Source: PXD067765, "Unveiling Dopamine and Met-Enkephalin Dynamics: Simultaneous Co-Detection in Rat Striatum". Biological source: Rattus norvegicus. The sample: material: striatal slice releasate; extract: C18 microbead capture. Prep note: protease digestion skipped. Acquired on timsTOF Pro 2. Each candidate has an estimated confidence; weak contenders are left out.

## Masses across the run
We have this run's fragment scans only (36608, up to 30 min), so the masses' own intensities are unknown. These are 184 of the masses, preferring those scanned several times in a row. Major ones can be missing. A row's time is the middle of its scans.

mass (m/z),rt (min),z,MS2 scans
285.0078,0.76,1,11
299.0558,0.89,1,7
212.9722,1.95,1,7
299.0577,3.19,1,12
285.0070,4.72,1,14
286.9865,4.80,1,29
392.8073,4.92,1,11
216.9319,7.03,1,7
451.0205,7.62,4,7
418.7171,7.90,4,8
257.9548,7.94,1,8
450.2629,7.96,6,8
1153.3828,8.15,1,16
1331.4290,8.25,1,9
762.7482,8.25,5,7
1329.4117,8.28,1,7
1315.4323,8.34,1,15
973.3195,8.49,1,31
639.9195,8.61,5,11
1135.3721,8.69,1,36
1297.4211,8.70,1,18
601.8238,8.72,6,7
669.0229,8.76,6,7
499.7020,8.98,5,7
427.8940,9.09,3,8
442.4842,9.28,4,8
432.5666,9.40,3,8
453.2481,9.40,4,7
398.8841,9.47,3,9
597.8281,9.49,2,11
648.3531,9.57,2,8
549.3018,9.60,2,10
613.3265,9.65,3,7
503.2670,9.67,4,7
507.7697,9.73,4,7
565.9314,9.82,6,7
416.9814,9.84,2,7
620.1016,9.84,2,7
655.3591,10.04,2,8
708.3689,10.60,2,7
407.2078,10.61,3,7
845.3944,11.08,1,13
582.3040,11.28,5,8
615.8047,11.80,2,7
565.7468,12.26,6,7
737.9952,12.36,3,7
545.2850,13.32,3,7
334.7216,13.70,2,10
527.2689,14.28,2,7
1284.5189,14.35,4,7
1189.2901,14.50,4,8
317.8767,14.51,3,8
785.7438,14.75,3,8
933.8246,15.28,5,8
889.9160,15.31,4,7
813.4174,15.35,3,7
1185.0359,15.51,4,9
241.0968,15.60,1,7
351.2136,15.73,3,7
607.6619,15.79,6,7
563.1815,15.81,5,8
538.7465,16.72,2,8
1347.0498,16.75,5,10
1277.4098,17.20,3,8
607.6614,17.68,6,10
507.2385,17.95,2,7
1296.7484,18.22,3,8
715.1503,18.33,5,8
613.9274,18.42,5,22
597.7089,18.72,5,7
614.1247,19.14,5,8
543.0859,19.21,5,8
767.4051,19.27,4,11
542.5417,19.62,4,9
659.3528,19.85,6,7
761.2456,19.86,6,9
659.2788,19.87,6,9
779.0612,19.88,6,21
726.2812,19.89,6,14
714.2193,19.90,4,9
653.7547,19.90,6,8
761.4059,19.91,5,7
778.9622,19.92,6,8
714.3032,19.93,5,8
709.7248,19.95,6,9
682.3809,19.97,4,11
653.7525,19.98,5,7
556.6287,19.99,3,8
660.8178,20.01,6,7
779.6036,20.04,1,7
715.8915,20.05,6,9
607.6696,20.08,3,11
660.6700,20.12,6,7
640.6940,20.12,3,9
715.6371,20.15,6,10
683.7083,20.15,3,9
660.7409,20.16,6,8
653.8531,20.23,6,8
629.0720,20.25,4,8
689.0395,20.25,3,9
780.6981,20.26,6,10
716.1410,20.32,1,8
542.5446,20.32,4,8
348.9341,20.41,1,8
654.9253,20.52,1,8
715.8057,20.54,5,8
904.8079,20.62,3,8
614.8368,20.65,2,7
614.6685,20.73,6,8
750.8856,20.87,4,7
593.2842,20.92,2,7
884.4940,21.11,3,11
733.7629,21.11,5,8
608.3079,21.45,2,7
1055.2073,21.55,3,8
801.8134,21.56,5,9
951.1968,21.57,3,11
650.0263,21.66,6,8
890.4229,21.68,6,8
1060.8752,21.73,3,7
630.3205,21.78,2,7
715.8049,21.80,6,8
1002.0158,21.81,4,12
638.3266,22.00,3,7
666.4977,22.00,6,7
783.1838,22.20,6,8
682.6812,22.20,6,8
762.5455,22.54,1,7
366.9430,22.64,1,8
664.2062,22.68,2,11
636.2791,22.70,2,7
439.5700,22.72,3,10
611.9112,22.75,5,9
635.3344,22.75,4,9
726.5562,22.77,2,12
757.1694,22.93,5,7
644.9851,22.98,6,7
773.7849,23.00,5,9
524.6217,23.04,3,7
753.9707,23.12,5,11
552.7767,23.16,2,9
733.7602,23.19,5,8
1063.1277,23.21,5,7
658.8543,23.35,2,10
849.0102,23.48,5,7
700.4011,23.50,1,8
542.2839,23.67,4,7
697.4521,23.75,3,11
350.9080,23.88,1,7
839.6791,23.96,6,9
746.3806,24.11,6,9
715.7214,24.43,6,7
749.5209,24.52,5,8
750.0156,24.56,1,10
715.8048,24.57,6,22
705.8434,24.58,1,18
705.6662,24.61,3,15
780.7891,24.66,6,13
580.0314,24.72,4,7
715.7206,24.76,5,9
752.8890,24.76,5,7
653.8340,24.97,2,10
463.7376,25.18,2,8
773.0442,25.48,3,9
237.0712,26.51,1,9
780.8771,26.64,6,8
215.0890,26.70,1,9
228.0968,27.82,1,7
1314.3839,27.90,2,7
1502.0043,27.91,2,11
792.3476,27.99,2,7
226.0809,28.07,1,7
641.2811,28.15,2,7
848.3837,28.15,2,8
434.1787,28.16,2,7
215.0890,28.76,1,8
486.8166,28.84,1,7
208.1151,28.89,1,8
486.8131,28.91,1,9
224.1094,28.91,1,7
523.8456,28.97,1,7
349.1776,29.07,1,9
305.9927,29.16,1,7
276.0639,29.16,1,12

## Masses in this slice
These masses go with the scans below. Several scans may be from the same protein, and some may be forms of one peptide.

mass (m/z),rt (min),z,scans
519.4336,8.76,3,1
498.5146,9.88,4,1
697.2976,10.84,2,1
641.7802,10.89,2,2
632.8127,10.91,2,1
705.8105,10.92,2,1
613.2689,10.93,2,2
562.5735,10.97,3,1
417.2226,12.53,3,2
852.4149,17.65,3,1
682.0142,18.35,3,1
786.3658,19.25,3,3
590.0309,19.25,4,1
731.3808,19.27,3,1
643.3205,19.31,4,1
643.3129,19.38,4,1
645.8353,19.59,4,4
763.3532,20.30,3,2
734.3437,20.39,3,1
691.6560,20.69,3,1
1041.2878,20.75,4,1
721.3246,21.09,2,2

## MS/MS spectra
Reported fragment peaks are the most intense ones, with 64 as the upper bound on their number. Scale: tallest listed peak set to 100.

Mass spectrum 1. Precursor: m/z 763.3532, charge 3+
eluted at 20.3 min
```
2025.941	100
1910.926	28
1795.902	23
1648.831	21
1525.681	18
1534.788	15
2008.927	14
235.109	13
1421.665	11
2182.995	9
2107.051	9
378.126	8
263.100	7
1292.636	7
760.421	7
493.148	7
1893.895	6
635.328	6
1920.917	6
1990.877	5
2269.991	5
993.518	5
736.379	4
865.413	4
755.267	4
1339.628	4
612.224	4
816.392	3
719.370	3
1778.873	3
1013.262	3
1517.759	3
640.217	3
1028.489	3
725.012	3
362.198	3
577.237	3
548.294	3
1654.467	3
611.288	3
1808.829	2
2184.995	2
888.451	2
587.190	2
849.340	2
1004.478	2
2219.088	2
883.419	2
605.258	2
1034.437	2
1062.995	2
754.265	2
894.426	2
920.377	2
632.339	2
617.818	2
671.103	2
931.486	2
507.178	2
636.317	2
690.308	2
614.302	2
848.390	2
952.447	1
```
Best candidate: DFDDFNLEDALKETSSVKQS
How sure: 0.99
Source protein: CD99 antigen-like protein 2 (Cd99l2, Q8R1R5)
Ion assignments: a2 at 235.109, b2 at 263.100, y3 at 362.198, b3 at 378.126, b4 at 493.148, y5 at 548.294, a5 at 612.224, y6 at 635.328, b5 at 640.217, y7-NH3 at 719.370, y19 3+ at 725.012, y7 at 736.379, b6 at 754.265, y15-NH3 2+ at 816.392, y8-NH3 at 848.390, b7-H2O at 849.340, y8 at 865.413, y9 at 993.518, y18-H2O 2+ at 1004.478, y12 at 1292.636, y13 at 1421.665, y14-NH3 at 1517.759, y14 at 1534.788, y15 at 1648.831, y16-NH3 at 1778.873, y16 at 1795.902, y17-NH3 at 1893.895, y17 at 1910.926, y18-NH3 at 2008.927, y18 at 2025.941, b19 at 2182.995

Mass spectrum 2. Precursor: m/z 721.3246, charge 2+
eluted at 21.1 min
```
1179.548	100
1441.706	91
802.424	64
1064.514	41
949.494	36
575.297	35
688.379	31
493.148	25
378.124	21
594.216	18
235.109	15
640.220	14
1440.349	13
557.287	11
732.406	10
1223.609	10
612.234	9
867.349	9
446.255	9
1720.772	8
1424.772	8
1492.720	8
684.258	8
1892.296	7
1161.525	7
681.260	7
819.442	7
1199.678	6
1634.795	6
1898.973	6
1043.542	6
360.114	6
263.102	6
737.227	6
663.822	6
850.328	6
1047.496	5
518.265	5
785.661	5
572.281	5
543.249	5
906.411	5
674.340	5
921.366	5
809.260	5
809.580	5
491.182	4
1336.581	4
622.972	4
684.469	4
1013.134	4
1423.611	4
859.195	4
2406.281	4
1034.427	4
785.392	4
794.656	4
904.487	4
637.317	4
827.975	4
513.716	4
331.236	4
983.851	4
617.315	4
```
Compared with scan 1, this peptide measures about 846.40 Da lighter. The peaks in common include that scan's b2, b3, b4 and b5. Moved by the same mass: scan 1's y14 to 688.379 (y6 here), y15 to 802.424 (y7 here), y16 to 949.494 (y8 here), y17 to 1064.514 (y9 here), y18 to 1179.548 (y10 here).
Best candidate: DFDDFNLEDALK
How sure: 0.99
Source protein: CD99 antigen-like protein 2 (Cd99l2, Q8R1R5)
Ion assignments: a2 at 235.109, b2 at 263.102, y3 at 331.236, b3-H2O at 360.114, b3 at 378.124, y4 at 446.255, b4 at 493.148, y5-H2O at 557.287, y5 at 575.297, a5 at 612.234, b5 at 640.220, y11 2+ at 663.822, y6 at 688.379, b6-NH3 at 737.227, y7-NH3 at 785.392, y7 at 802.424, b7-NH3 at 850.328, b7 at 867.349, y8 at 949.494, y9-NH3 at 1047.496, y9 at 1064.514, y10-H2O at 1161.525, y10 at 1179.548

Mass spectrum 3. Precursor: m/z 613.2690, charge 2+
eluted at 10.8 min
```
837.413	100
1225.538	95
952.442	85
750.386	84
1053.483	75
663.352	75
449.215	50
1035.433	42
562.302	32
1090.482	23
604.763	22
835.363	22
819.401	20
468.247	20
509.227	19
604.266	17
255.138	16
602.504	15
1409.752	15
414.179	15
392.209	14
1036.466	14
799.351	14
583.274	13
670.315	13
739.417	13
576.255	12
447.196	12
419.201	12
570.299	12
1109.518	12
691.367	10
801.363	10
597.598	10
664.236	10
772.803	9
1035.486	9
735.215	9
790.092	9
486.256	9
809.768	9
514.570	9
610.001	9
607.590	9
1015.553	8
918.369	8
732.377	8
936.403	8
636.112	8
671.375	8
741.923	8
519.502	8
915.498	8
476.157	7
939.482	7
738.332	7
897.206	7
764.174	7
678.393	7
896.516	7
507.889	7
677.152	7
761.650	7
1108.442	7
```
Best candidate: GDTDSSTLGHHV
How sure: 0.99
Source protein: Septin-2 (Septin2, Q91Y81)
Ion assignments: y2 at 255.138, y3 at 392.209, y8 2+ at 419.201, y4 at 449.215, b5 at 476.157, y5 at 562.302, precursor-H2O 2+ at 604.266, precursor-NH3 2+ at 604.763, y6 at 663.352, b7 at 664.236, y7-H2O at 732.377, y7 at 750.386, y8-H2O at 819.401, y8 at 837.413, y9 at 952.442, y10-H2O at 1035.486, y10 at 1053.483, b11 at 1108.442, precursor at 1225.538

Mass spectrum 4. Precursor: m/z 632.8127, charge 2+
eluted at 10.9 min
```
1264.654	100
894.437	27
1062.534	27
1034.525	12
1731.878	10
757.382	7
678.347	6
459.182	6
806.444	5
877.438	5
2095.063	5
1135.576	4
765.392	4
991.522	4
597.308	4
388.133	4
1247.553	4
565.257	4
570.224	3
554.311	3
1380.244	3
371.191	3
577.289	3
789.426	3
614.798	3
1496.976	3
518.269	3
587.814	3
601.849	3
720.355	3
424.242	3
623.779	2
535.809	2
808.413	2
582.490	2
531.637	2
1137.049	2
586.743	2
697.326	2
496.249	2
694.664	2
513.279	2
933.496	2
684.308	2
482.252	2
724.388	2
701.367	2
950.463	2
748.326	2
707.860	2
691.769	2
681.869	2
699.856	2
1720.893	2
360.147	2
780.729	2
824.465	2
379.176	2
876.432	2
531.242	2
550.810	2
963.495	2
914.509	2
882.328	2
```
Best candidate: (+42.01)-SSGNAKIGHPAPS
How sure: 0.99
Source protein: Peroxiredoxin-1 (Prdx1, Q63716)
Ion assignments: y4 at 371.191, b5 at 459.182, b10 2+ at 496.249, y6 at 565.257, y7 at 678.347, b8 at 757.382, y8-NH3 at 789.426, y8 at 806.444, b9-H2O at 876.432, b9 at 894.437, a11 at 1034.525, b11 at 1062.534, y12 at 1135.576

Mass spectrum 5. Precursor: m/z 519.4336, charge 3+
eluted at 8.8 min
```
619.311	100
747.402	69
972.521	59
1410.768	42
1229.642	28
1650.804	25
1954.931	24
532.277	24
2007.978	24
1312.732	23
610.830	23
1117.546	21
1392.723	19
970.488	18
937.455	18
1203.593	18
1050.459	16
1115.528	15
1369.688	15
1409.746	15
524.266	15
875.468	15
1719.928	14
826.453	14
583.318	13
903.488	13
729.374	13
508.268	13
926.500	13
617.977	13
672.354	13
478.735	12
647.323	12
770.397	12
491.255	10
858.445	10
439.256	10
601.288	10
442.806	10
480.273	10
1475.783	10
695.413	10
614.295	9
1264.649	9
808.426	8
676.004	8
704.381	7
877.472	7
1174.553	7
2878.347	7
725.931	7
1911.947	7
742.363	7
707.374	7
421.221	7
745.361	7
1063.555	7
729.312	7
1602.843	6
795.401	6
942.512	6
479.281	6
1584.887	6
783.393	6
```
Best candidate: unassigned

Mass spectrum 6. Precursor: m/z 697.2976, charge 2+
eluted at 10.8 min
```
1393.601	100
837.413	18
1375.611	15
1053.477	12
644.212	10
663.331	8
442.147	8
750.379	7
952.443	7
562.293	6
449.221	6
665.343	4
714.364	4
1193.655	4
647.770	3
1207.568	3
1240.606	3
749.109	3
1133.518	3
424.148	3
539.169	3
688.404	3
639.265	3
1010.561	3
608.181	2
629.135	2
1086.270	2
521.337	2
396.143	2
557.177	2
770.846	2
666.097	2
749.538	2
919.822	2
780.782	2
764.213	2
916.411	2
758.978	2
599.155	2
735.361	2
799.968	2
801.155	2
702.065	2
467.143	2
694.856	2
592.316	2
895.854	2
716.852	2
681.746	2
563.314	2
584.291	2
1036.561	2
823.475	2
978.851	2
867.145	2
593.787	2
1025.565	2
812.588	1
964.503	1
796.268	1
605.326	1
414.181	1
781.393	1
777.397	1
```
Compared with scan 3, the neutral mass is about 168.06 Da heavier. Shared peaks include that scan's y4, y5, y7, y8, y9 and y10. Shifted by that mass: scan 3's b5 to 644.212 (b7 here).
Best candidate: (-17.03)-QGGDTDSSTLGHHV
How sure: 0.99
Source protein: Septin-2 (Septin2, Q91Y81)
Ion assignments: b5-H2O at 424.148, b5 at 442.147, y4 at 449.221, b6-H2O at 539.169, b6 at 557.177, y5 at 562.293, b7 at 644.212, y6 at 663.331, y7 at 750.379, y8 at 837.413, y9 at 952.443, y10 at 1053.477

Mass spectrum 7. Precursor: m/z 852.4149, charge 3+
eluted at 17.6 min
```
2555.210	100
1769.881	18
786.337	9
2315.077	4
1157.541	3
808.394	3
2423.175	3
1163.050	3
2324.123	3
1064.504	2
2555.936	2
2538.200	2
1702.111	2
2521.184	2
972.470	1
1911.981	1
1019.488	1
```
Best candidate: (+42.01)-AKWGEGDPRWIVEERADATNVN
How sure: 0.90
Source protein: Activator of 90 kDa heat shock protein ATPase homolog 1 (Ahsa1, M0R811)
Ion assignments: b7 at 786.337, b17 2+ at 1019.488, y19 2+ at 1064.504, y20 2+ at 1157.541, y15 at 1769.881, b20 at 2324.123, b21 at 2423.175, precursor at 2555.210

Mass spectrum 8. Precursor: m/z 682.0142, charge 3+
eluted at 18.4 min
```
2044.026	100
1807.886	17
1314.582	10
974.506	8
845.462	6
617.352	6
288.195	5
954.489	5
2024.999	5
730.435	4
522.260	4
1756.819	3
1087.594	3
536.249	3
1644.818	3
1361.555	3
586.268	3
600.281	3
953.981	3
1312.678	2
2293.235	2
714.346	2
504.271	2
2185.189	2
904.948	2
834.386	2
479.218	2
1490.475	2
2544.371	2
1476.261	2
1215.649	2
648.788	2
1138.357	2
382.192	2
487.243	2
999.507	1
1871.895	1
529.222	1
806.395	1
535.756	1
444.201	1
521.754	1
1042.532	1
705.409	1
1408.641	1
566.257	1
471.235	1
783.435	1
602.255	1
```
Best candidate: HVYEGKDGAIEDIITDLR
How sure: 0.99
Source protein: Formin-like 2 (Fmnl2, A0ABK0LBX3)
Ion assignments: y2 at 288.195, internal-IEDI at 471.235, b9 2+ at 479.218, y4-NH3 at 487.243, y4 at 504.271, b10 2+ at 535.756, b11 2+ at 600.281, y5 at 617.352, b12-H2O 2+ at 648.788, b6 at 714.346, y6 at 730.435, y7 at 845.462, y17 2+ at 953.981, y17 2+ isotope at 954.489, y8 at 974.506, y9 at 1087.594, y11 at 1215.649, y12-H2O at 1312.678, b12 at 1314.582, y15 at 1644.818, b16 at 1756.819, y16 at 1807.886, precursor at 2044.026

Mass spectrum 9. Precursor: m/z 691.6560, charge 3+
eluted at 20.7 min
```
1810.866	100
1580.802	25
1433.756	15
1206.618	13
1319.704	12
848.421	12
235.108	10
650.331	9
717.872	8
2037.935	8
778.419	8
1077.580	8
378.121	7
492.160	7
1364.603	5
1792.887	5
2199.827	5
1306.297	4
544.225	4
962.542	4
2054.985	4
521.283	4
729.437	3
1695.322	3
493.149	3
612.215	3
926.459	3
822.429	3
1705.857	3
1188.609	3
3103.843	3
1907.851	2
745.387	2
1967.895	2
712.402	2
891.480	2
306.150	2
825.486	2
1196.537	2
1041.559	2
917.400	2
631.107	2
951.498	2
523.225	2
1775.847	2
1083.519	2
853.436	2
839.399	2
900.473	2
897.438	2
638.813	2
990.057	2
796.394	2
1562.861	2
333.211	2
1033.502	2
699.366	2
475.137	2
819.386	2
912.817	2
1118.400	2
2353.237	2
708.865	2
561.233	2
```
Against scan 1, this peptide measures about 215.09 Da lighter. Shared peaks include that scan's b3 and b4. Shifted by that mass: scan 1's y5 to 333.211 (y3 here), y7 to 521.283 (y5 here), y8 to 650.331 (y6 here), y9 to 778.419 (y7 here), y14 to 1319.704 (y12 here).
Best candidate: DFDDFNLEDALKETSSVK
How sure: 0.99
Source protein: CD99 antigen-like protein 2 (Cd99l2, Q8R1R5)
Ion assignments: a2 at 235.108, y3 at 333.211, b3 at 378.121, b4-H2O at 475.137, b4 at 493.149, y5 at 521.283, y6 at 650.331, y13-NH3 2+ at 708.865, y7 at 778.419, y15-H2O 2+ at 839.399, y15 2+ at 848.421, y8 at 891.480, y16-NH3 2+ at 897.438, y9 at 962.542, y10 at 1077.580, y11-H2O at 1188.609, y11 at 1206.618, y12 at 1319.704, y13 at 1433.756, y14 at 1580.802, y16-H2O at 1792.887, y16 at 1810.866

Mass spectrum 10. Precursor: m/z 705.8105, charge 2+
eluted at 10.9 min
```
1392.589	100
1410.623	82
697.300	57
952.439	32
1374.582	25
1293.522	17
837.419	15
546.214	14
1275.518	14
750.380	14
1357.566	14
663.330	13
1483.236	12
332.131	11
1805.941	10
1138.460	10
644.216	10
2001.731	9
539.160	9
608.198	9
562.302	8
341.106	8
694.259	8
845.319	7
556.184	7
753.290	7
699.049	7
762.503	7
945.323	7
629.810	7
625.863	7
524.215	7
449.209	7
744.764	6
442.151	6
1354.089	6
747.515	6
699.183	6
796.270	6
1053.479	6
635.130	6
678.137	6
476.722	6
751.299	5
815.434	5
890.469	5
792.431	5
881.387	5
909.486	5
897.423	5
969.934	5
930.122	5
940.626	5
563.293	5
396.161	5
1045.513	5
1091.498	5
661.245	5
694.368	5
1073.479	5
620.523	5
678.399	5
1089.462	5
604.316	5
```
Compared with scan 6, the neutral mass is about 17.03 Da heavier. Recurring here: that scan's y5, y7, y8, y9 and y10. Moved by the same mass: that scan's b7 to 661.245.
Best candidate: QGGDTDSSTLGHHV
How sure: 0.99
Source protein: Septin-2 (Septin2, Q91Y81)
Ion assignments: b4-NH3 at 341.106, b5-NH3 at 442.151, y4 at 449.209, y9 2+ at 476.722, b6-H2O at 556.184, y5 at 562.302, b7-NH3 at 644.216, b7 at 661.245, precursor-NH3 2+ at 697.300, y7 at 750.380, y8 at 837.419, y9 at 952.439, y10 at 1053.479, b12-H2O at 1138.460, b13-H2O at 1275.518, b13 at 1293.522, precursor at 1410.623

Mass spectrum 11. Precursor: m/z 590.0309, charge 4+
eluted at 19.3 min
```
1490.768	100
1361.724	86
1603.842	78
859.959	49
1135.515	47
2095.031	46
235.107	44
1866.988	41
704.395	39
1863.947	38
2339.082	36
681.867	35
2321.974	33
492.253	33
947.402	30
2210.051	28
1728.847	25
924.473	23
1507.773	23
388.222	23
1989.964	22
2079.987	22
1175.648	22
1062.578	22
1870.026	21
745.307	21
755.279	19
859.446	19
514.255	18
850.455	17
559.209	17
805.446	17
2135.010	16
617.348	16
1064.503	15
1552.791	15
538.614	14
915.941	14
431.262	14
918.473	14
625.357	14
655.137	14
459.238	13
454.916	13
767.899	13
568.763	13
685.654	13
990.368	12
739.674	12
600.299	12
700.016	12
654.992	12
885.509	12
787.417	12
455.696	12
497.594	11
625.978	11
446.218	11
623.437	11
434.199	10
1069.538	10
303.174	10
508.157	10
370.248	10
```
Compared with scan 9, this peptide measures about 284.15 Da heavier. Shifted by that mass: that scan's y5 to 805.446 (y7 here), y7 to 1062.578 (y9 here), y8 to 1175.648 (y10 here), y10 to 1361.724 (y12 here), y11 to 1490.768 (y13 here).
Best candidate: DFDDFNLEDALKETSSVKQR
How sure: 0.99
Source protein: a variant or close relative of CD99 antigen-like protein 2 (Cd99l2, Q8R1R5)
Ion assignments: a2 at 235.107, y2 at 303.174, y3 at 431.262, internal-KETS at 446.218, y8-NH3 2+ at 459.238, y13 3+ at 497.594, b18 3+ at 685.654, y6 at 704.395, y7 at 805.446, y15-H2O 2+ at 850.455, y15 2+ at 859.446, y16-NH3 2+ at 924.473, y9 at 1062.578, y10 at 1175.648, y12 at 1361.724, y13 at 1490.768, y14 at 1603.842, y18 at 2095.031

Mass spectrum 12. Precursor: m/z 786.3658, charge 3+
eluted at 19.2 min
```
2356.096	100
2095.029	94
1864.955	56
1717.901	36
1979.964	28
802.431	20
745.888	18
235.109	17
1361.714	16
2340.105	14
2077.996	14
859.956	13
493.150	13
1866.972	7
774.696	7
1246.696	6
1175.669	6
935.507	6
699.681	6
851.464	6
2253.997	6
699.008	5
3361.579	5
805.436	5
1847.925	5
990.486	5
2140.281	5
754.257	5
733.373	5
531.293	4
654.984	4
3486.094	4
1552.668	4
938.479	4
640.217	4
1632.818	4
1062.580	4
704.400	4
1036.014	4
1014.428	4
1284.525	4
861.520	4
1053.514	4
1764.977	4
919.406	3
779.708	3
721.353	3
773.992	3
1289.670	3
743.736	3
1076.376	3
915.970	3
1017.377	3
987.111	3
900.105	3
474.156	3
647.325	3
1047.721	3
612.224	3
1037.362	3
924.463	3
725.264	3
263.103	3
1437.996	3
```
Same neutral mass as scan 11, at another charge and at about the same time. Recurring here: scan 11's y6, y7, y9, y10, y12 and y18.
Best candidate: DFDDFNLEDALKETSSVKQR
How sure: 0.99
Source protein: a variant or close relative of CD99 antigen-like protein 2 (Cd99l2, Q8R1R5)
Ion assignments: a2 at 235.109, b2 at 263.103, b4 at 493.150, a5 at 612.224, b5 at 640.217, y18 3+ at 699.008, y6 at 704.400, y13 2+ at 745.888, b6 at 754.257, y14 2+ at 802.431, y7 at 805.436, y16-NH3 2+ at 924.463, y17 2+ at 990.486, y9 at 1062.580, y10 at 1175.669, y11 at 1246.696, y12 at 1361.714, b13 at 1552.668, y15 at 1717.901, y16-NH3 at 1847.925, y16 at 1864.955, y17 at 1979.964, y18-NH3 at 2077.996, y18 at 2095.029

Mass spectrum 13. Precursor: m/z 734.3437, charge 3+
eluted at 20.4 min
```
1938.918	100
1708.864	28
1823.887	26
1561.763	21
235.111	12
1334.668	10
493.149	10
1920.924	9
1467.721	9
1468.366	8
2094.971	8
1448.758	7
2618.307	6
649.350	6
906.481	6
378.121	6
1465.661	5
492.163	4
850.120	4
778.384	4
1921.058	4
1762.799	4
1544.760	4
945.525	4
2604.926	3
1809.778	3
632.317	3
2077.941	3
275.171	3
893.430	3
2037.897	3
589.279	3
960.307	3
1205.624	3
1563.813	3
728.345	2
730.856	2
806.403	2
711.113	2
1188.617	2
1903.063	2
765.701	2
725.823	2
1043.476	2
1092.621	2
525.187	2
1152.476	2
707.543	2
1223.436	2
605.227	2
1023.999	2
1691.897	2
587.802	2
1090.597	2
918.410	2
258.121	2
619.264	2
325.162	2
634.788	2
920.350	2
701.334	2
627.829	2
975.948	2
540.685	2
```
Relative to scan 1, the neutral mass is about 87.03 Da lighter. Shared peaks include scan 1's b3 and b4. Shifted by that mass: that scan's y3 to 275.171 (y2 here), y7 to 649.350 (y6 here), y8 to 778.384 (y7 here), y9 to 906.481 (y8 here), y12 to 1205.624 (y11 here).
Best candidate: DFDDFNLEDALKETSSVKQ
How sure: 0.99
Source protein: CD99 antigen-like protein 2 (Cd99l2, Q8R1R5)
Ion assignments: a2 at 235.111, y2 at 275.171, b3 at 378.121, internal-DDFN at 492.163, b4 at 493.149, internal-FDDF at 525.187, y6-NH3 at 632.317, y6 at 649.350, precursor-H2O 3+ at 728.345, y7 at 778.384, y8 at 906.481, y18 2+ at 1043.476, y10 at 1090.597, y11-NH3 at 1188.617, y11 at 1205.624, y12 at 1334.668, y14-NH3 at 1544.760, y14 at 1561.763, y15 at 1708.864, b16-H2O at 1809.778, y16 at 1823.887, y17-H2O at 1920.924, y17 at 1938.918, b18-NH3 at 2037.897

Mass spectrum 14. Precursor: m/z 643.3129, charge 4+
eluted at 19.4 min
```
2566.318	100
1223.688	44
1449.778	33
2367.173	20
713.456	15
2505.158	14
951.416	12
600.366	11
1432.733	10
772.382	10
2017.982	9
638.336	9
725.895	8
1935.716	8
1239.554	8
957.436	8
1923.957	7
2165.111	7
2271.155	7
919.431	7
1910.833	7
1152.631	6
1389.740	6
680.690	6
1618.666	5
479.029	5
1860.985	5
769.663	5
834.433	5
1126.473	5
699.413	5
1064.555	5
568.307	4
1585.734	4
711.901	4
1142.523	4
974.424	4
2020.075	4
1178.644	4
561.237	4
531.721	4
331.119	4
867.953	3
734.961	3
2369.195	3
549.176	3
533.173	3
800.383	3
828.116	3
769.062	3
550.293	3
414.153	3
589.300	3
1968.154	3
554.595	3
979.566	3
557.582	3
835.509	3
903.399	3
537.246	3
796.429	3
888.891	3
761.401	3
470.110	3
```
Best candidate: SDSDQIKEAM(+15.99)PEPFEHLLQRIA
How sure: 0.90
Source protein: Protachykinin-1 (Tac1, P06767)
Ion assignments: internal-SDQ at 331.119, b5 at 533.173, b10 2+ at 561.237, y5 at 600.366, y6 at 713.456, y14 2+ at 834.433, b8 at 903.399, b9-NH3 at 957.436, b9 at 974.424, y8 at 979.566, y10 at 1223.688, y12-NH3 at 1432.733, y12 at 1449.778, y16-CH4SO at 1860.985, y17-H2O at 2020.075

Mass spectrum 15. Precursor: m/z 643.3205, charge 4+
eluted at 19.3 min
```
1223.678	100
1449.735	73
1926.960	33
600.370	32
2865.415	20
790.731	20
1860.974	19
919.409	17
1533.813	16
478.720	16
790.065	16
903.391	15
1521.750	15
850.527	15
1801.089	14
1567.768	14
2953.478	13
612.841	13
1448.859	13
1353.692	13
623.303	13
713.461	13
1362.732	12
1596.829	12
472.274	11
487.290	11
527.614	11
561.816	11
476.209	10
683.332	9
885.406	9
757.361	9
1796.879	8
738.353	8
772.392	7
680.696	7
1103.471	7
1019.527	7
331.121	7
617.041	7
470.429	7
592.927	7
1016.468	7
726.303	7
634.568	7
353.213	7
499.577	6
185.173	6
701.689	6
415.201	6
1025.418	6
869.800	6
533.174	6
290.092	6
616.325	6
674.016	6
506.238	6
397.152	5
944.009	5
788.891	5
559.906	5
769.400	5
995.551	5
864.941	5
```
The same precursor as scan 14 and at about the same time. Shared peaks include that scan's b5, b8, y5, y6 and y10.
Best candidate: SDSDQIKEAM(+15.99)PEPFEHLLQRIA
How sure: 0.99
Source protein: Protachykinin-1 (Tac1, P06767)
Ion assignments: b3 at 290.092, internal-SDQ at 331.121, internal-KEAM(+15.99) at 476.209, b9-H2O 2+ at 478.720, y4 at 487.290, b5 at 533.174, y5 at 600.370, y6 at 713.461, y7 at 850.527, b8-H2O at 885.406, b8 at 903.391, y17 2+ at 1019.527, b10-H2O at 1103.471, y10 at 1223.678, y12 at 1449.735, y13 at 1596.829, y15 at 1796.879, y16-CH4SO at 1860.974

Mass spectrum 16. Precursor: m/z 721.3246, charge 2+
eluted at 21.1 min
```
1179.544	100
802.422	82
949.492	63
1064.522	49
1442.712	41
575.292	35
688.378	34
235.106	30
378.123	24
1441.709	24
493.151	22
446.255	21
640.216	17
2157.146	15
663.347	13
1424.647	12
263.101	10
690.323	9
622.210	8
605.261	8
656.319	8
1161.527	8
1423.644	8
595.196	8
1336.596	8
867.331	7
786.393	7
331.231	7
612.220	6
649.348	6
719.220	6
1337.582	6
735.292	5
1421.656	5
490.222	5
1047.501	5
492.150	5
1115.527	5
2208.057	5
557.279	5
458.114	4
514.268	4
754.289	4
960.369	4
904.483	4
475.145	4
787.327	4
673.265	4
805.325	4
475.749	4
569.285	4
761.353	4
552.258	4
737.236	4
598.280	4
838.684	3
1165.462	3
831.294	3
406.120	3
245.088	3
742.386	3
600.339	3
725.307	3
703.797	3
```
The same precursor as scan 2 and at about the same time. Recurring here: scan 2's y3, y4, y5, y6, y7, y8, y9 and y10.
Best candidate: DFDDFNLEDALK
How sure: 0.99
Source protein: CD99 antigen-like protein 2 (Cd99l2, Q8R1R5)
Ion assignments: a2 at 235.106, b2-H2O at 245.088, b2 at 263.101, y3 at 331.231, b3 at 378.123, y4 at 446.255, b4-H2O at 475.145, internal-DFNL at 490.222, b4 at 493.151, y5-H2O at 557.279, y5 at 575.292, a5 at 612.220, b5-H2O at 622.210, b5 at 640.216, y6 at 688.378, b6-NH3 at 737.236, y7 at 802.422, b7 at 867.331, y8 at 949.492, y9-NH3 at 1047.501, y9 at 1064.522, y10-H2O at 1161.527, y10 at 1179.544

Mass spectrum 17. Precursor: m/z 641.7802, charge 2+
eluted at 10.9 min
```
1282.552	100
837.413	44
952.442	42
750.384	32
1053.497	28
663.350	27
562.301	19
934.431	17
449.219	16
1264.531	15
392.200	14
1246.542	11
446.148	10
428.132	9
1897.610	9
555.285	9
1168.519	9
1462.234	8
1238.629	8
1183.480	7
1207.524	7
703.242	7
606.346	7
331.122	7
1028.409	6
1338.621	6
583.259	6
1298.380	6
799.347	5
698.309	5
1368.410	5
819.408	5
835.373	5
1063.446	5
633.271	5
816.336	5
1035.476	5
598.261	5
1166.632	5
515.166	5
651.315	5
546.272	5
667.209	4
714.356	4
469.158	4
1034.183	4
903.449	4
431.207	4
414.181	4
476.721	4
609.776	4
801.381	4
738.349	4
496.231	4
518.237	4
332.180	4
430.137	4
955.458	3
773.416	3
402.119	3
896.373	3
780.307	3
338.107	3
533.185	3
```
Against scan 3, the neutral mass is about 57.02 Da heavier. Shared peaks include that scan's y3, y4, y5, y6, y7, y8, y9 and y10. Shifted by that mass: scan 3's b5 to 533.185 (b6 here).
Best candidate: GGDTDSSTLGHHV
How sure: 0.99
Source protein: Septin-2 (Septin2, Q91Y81)
Ion assignments: b4 at 331.122, y6 2+ at 332.180, y3 at 392.200, b5-H2O at 428.132, y4-H2O at 431.207, b5 at 446.148, y4 at 449.219, y9 2+ at 476.721, b6-H2O at 515.166, y10-H2O 2+ at 518.237, b6 at 533.185, y5 at 562.301, precursor-NH3 2+ at 633.271, y6 at 663.350, b8-H2O at 703.242, y7 at 750.384, b9-H2O at 816.336, y8-H2O at 819.408, y8 at 837.413, y9-H2O at 934.431, y9 at 952.442, b11 at 1028.409, y10-H2O at 1035.476, y10 at 1053.497, y11 at 1168.519, y12-H2O at 1207.524, precursor at 1282.552

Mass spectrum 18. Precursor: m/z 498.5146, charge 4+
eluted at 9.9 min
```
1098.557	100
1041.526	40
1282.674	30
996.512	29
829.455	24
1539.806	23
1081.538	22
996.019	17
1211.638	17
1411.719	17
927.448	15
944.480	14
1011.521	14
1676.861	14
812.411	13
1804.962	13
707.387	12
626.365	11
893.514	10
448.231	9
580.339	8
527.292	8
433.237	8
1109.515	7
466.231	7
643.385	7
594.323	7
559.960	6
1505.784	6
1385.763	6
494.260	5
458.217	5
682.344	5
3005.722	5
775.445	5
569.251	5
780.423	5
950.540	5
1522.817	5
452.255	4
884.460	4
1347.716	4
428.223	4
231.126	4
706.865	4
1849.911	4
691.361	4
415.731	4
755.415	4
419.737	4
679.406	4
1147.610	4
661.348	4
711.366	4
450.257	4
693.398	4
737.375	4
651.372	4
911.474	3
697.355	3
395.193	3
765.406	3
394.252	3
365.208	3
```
Best candidate: SVKHKEAIGPDGEVVNRR
How sure: 0.99
Source protein: Caskin-1 (Caskin1, Q8VHK2)
Ion assignments: internal-KHK at 394.252, internal-HKE at 395.193, y12 3+ at 428.223, b4 at 452.255, internal-HKEA at 466.231, precursor-NH3 4+ at 494.260, y4-NH3 at 527.292, b5 at 580.339, y5-NH3 at 626.365, y5 at 643.385, y13-H2O 2+ at 697.355, y6-NH3 at 755.415, b15-NH3 2+ at 765.406, b7 at 780.423, y7-NH3 at 812.411, y7 at 829.455, b8 at 893.514, y8-NH3 at 927.448, y8 at 944.480, b9 at 950.540, precursor 2+ at 996.019, precursor 2+ isotope at 996.512, y9 at 1041.526, y10-NH3 at 1081.538, y10 at 1098.557, y11 at 1211.638, y12 at 1282.674, y13 at 1411.719, y14-NH3 at 1522.817, y14 at 1539.806, y15 at 1676.861, y16 at 1804.962

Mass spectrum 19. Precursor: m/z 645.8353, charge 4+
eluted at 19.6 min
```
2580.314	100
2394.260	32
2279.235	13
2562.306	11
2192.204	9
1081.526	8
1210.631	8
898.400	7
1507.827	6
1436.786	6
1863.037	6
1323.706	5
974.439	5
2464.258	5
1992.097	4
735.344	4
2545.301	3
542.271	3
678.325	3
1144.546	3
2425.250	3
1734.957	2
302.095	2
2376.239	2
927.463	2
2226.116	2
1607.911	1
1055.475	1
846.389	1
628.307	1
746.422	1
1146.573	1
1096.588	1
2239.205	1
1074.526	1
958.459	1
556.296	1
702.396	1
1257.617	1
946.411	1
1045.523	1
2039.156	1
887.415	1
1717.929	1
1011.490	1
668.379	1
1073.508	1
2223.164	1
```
Best candidate: DADSSIEKQVALLKALYGHGQISH
How sure: 0.99
Source protein: Protachykinin-1 (Tac1, P06767)
Ion assignments: b3 at 302.095, y6 at 678.325, y19 3+ at 702.396, y7 at 735.344, b8 at 846.389, y8 at 898.400, b9 at 974.439, y9 at 1011.490, b10-H2O at 1055.475, b10 at 1073.508, b10 isotope at 1074.526, y20 2+ at 1096.588, b11 at 1144.546, y11 at 1210.631, b12 at 1257.617, y12 at 1323.706, y13 at 1436.786, y14 at 1507.827, y16-NH3 at 1717.929, y16 at 1734.957, y17 at 1863.037, y18 at 1992.097, y20 at 2192.204, y21 at 2279.235, y22-H2O at 2376.239, y22 at 2394.260, b23 at 2425.250, precursor at 2580.314

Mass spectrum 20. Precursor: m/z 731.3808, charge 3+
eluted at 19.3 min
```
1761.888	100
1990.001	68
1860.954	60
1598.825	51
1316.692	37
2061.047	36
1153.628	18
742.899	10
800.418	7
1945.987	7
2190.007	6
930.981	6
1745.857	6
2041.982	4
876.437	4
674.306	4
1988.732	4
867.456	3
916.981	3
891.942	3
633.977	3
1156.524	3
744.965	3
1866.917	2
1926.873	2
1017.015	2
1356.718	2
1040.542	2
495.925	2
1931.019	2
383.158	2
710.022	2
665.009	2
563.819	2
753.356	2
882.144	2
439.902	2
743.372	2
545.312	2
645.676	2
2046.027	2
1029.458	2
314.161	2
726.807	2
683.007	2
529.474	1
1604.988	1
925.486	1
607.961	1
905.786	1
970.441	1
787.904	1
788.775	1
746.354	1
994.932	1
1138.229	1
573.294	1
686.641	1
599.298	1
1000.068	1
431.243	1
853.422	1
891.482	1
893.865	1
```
Best candidate: RGRLDSGQLGLYPANYVEAI
How sure: 0.90
Source protein: Protein kinase C and casein kinase substrate in neurons protein 1 (Pacsin1, Q9Z0W5)
Ion assignments: y4 at 431.243, internal-PANYVE at 674.306, b14 2+ at 742.899, b8-NH3 at 853.422, y8 at 876.437, b17 2+ at 930.981, b10 at 1040.542, b11 at 1153.628, b12 at 1316.692, b15 at 1598.825, b16 at 1761.888, b17 at 1860.954, b18 at 1990.001, b19 at 2061.047

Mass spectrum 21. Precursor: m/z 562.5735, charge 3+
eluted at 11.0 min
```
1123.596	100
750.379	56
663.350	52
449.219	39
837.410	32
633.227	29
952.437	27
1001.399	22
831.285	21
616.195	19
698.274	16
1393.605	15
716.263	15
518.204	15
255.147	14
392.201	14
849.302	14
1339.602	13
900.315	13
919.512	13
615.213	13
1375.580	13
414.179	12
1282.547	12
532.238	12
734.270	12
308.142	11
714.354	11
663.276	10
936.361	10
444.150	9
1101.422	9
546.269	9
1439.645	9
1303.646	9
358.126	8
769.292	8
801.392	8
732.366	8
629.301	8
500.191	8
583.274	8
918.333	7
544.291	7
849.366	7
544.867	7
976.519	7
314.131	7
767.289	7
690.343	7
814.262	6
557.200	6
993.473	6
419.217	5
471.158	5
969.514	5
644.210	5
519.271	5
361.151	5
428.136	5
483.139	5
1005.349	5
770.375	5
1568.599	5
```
Compared with scan 10, the neutral mass is about 275.09 Da heavier. The peaks in common include that scan's y4, y7, y8 and y9. Moved by the same mass: that scan's b13 to 1568.599 (b15 here).
Best candidate: QM(+15.99)QGGDTDSSTLGHHV
How sure: 0.99
Source protein: Septin-2 (Septin2, Q91Y81)
Ion assignments: y2 at 255.147, internal-QGGD at 358.126, y3 at 392.201, y8 2+ at 419.217, b4-NH3 at 444.150, y4 at 449.219, b5-H2O at 500.191, b5 at 518.204, b6-H2O at 615.213, b6-NH3 at 616.195, b6 at 633.227, y6 at 663.350, b7-H2O at 716.263, y7-H2O at 732.366, b7 at 734.270, y7 at 750.379, b8-H2O at 831.285, y8 at 837.410, b8 at 849.302, b9-H2O at 918.333, y9 at 952.437, b10-H2O at 1005.349, y13 at 1282.547, y14-NH3 at 1393.605, b15 at 1568.599

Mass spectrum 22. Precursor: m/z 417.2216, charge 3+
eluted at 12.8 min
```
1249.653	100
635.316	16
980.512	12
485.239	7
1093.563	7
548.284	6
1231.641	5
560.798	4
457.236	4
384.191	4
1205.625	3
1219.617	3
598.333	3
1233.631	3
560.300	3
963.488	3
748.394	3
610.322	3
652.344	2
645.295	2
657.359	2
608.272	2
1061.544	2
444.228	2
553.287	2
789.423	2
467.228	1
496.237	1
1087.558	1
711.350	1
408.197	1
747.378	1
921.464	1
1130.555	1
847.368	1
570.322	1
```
Best candidate: (+42.01)-ARNTLSSRFR
How sure: 0.90
Source protein: Actin-related protein 2/3 complex subunit 5-like protein (Arpc5l, A1L108)
Ion assignments: b3 at 384.191, b4-H2O at 467.228, b4 at 485.239, y4-NH3 at 548.284, y9-NH3 2+ at 560.300, y5-NH3 at 635.316, y5 at 652.344, y6-NH3 at 748.394, y8-NH3 at 963.488, y8 at 980.512, precursor at 1249.653

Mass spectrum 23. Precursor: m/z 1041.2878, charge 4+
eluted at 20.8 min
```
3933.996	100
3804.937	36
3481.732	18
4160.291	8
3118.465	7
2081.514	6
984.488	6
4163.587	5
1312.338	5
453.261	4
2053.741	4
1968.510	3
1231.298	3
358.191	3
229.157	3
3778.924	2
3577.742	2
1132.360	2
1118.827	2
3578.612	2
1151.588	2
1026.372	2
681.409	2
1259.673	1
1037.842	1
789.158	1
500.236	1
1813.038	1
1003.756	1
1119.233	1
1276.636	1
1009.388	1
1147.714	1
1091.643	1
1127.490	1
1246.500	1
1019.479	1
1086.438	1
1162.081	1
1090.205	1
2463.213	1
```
Best candidate: unidentified

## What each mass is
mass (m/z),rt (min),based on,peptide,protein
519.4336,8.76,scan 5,unlabelled,-
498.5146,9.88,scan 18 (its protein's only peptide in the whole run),SVKHKEAIGPDGEVVNRR,Caskin1 (rests on one peptide)
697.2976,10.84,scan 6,(-17.03)-QGGDTDSSTLGHHV,Septin2
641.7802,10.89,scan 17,GGDTDSSTLGHHV,Septin2
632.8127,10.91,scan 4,(+42.01)-SSGNAKIGHPAPS,Prdx1
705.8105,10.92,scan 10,QGGDTDSSTLGHHV,Septin2
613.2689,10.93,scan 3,GDTDSSTLGHHV,Septin2
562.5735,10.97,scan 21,QM(+15.99)QGGDTDSSTLGHHV,Septin2
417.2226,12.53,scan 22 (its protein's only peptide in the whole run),(+42.01)-ARNTLSSRFR,Arpc5l (rests on one peptide)
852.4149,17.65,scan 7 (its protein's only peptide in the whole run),(+42.01)-AKWGEGDPRWIVEERADATNVN,Ahsa1 (rests on one peptide)
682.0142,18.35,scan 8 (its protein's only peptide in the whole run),HVYEGKDGAIEDIITDLR,Fmnl2 (rests on one peptide)
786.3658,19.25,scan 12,DFDDFNLEDALKETSSVKQR,a variant or close relative of Cd99l2
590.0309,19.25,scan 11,DFDDFNLEDALKETSSVKQR,a variant or close relative of Cd99l2
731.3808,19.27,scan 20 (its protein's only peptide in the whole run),RGRLDSGQLGLYPANYVEAI,Pacsin1 (rests on one peptide)
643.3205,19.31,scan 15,SDSDQIKEAM(+15.99)PEPFEHLLQRIA,Tac1
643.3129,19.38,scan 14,SDSDQIKEAM(+15.99)PEPFEHLLQRIA,Tac1
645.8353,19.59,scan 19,DADSSIEKQVALLKALYGHGQISH,Tac1
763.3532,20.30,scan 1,DFDDFNLEDALKETSSVKQS,Cd99l2
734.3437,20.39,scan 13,DFDDFNLEDALKETSSVKQ,Cd99l2
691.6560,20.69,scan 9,DFDDFNLEDALKETSSVK,Cd99l2
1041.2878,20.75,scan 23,unlabelled,-
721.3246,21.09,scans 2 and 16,DFDDFNLEDALK,Cd99l2

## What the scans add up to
- Scans 1, 2, 9, 11, 12, 13 and 16: 5 peptides of CD99 antigen-like protein 2 (Cd99l2, Q8R1R5) or of its close relatives.
- Scans 3, 6, 10, 17 and 21: 4 peptides of Septin-2 (Septin2, Q91Y81). These scans cover residues 346-361 of its 361 residues.
- Scans 14, 15 and 19: 2 peptides of Protachykinin-1 (Tac1, P06767). These scans cover residues 35-56 and 72-95 of its 130 residues.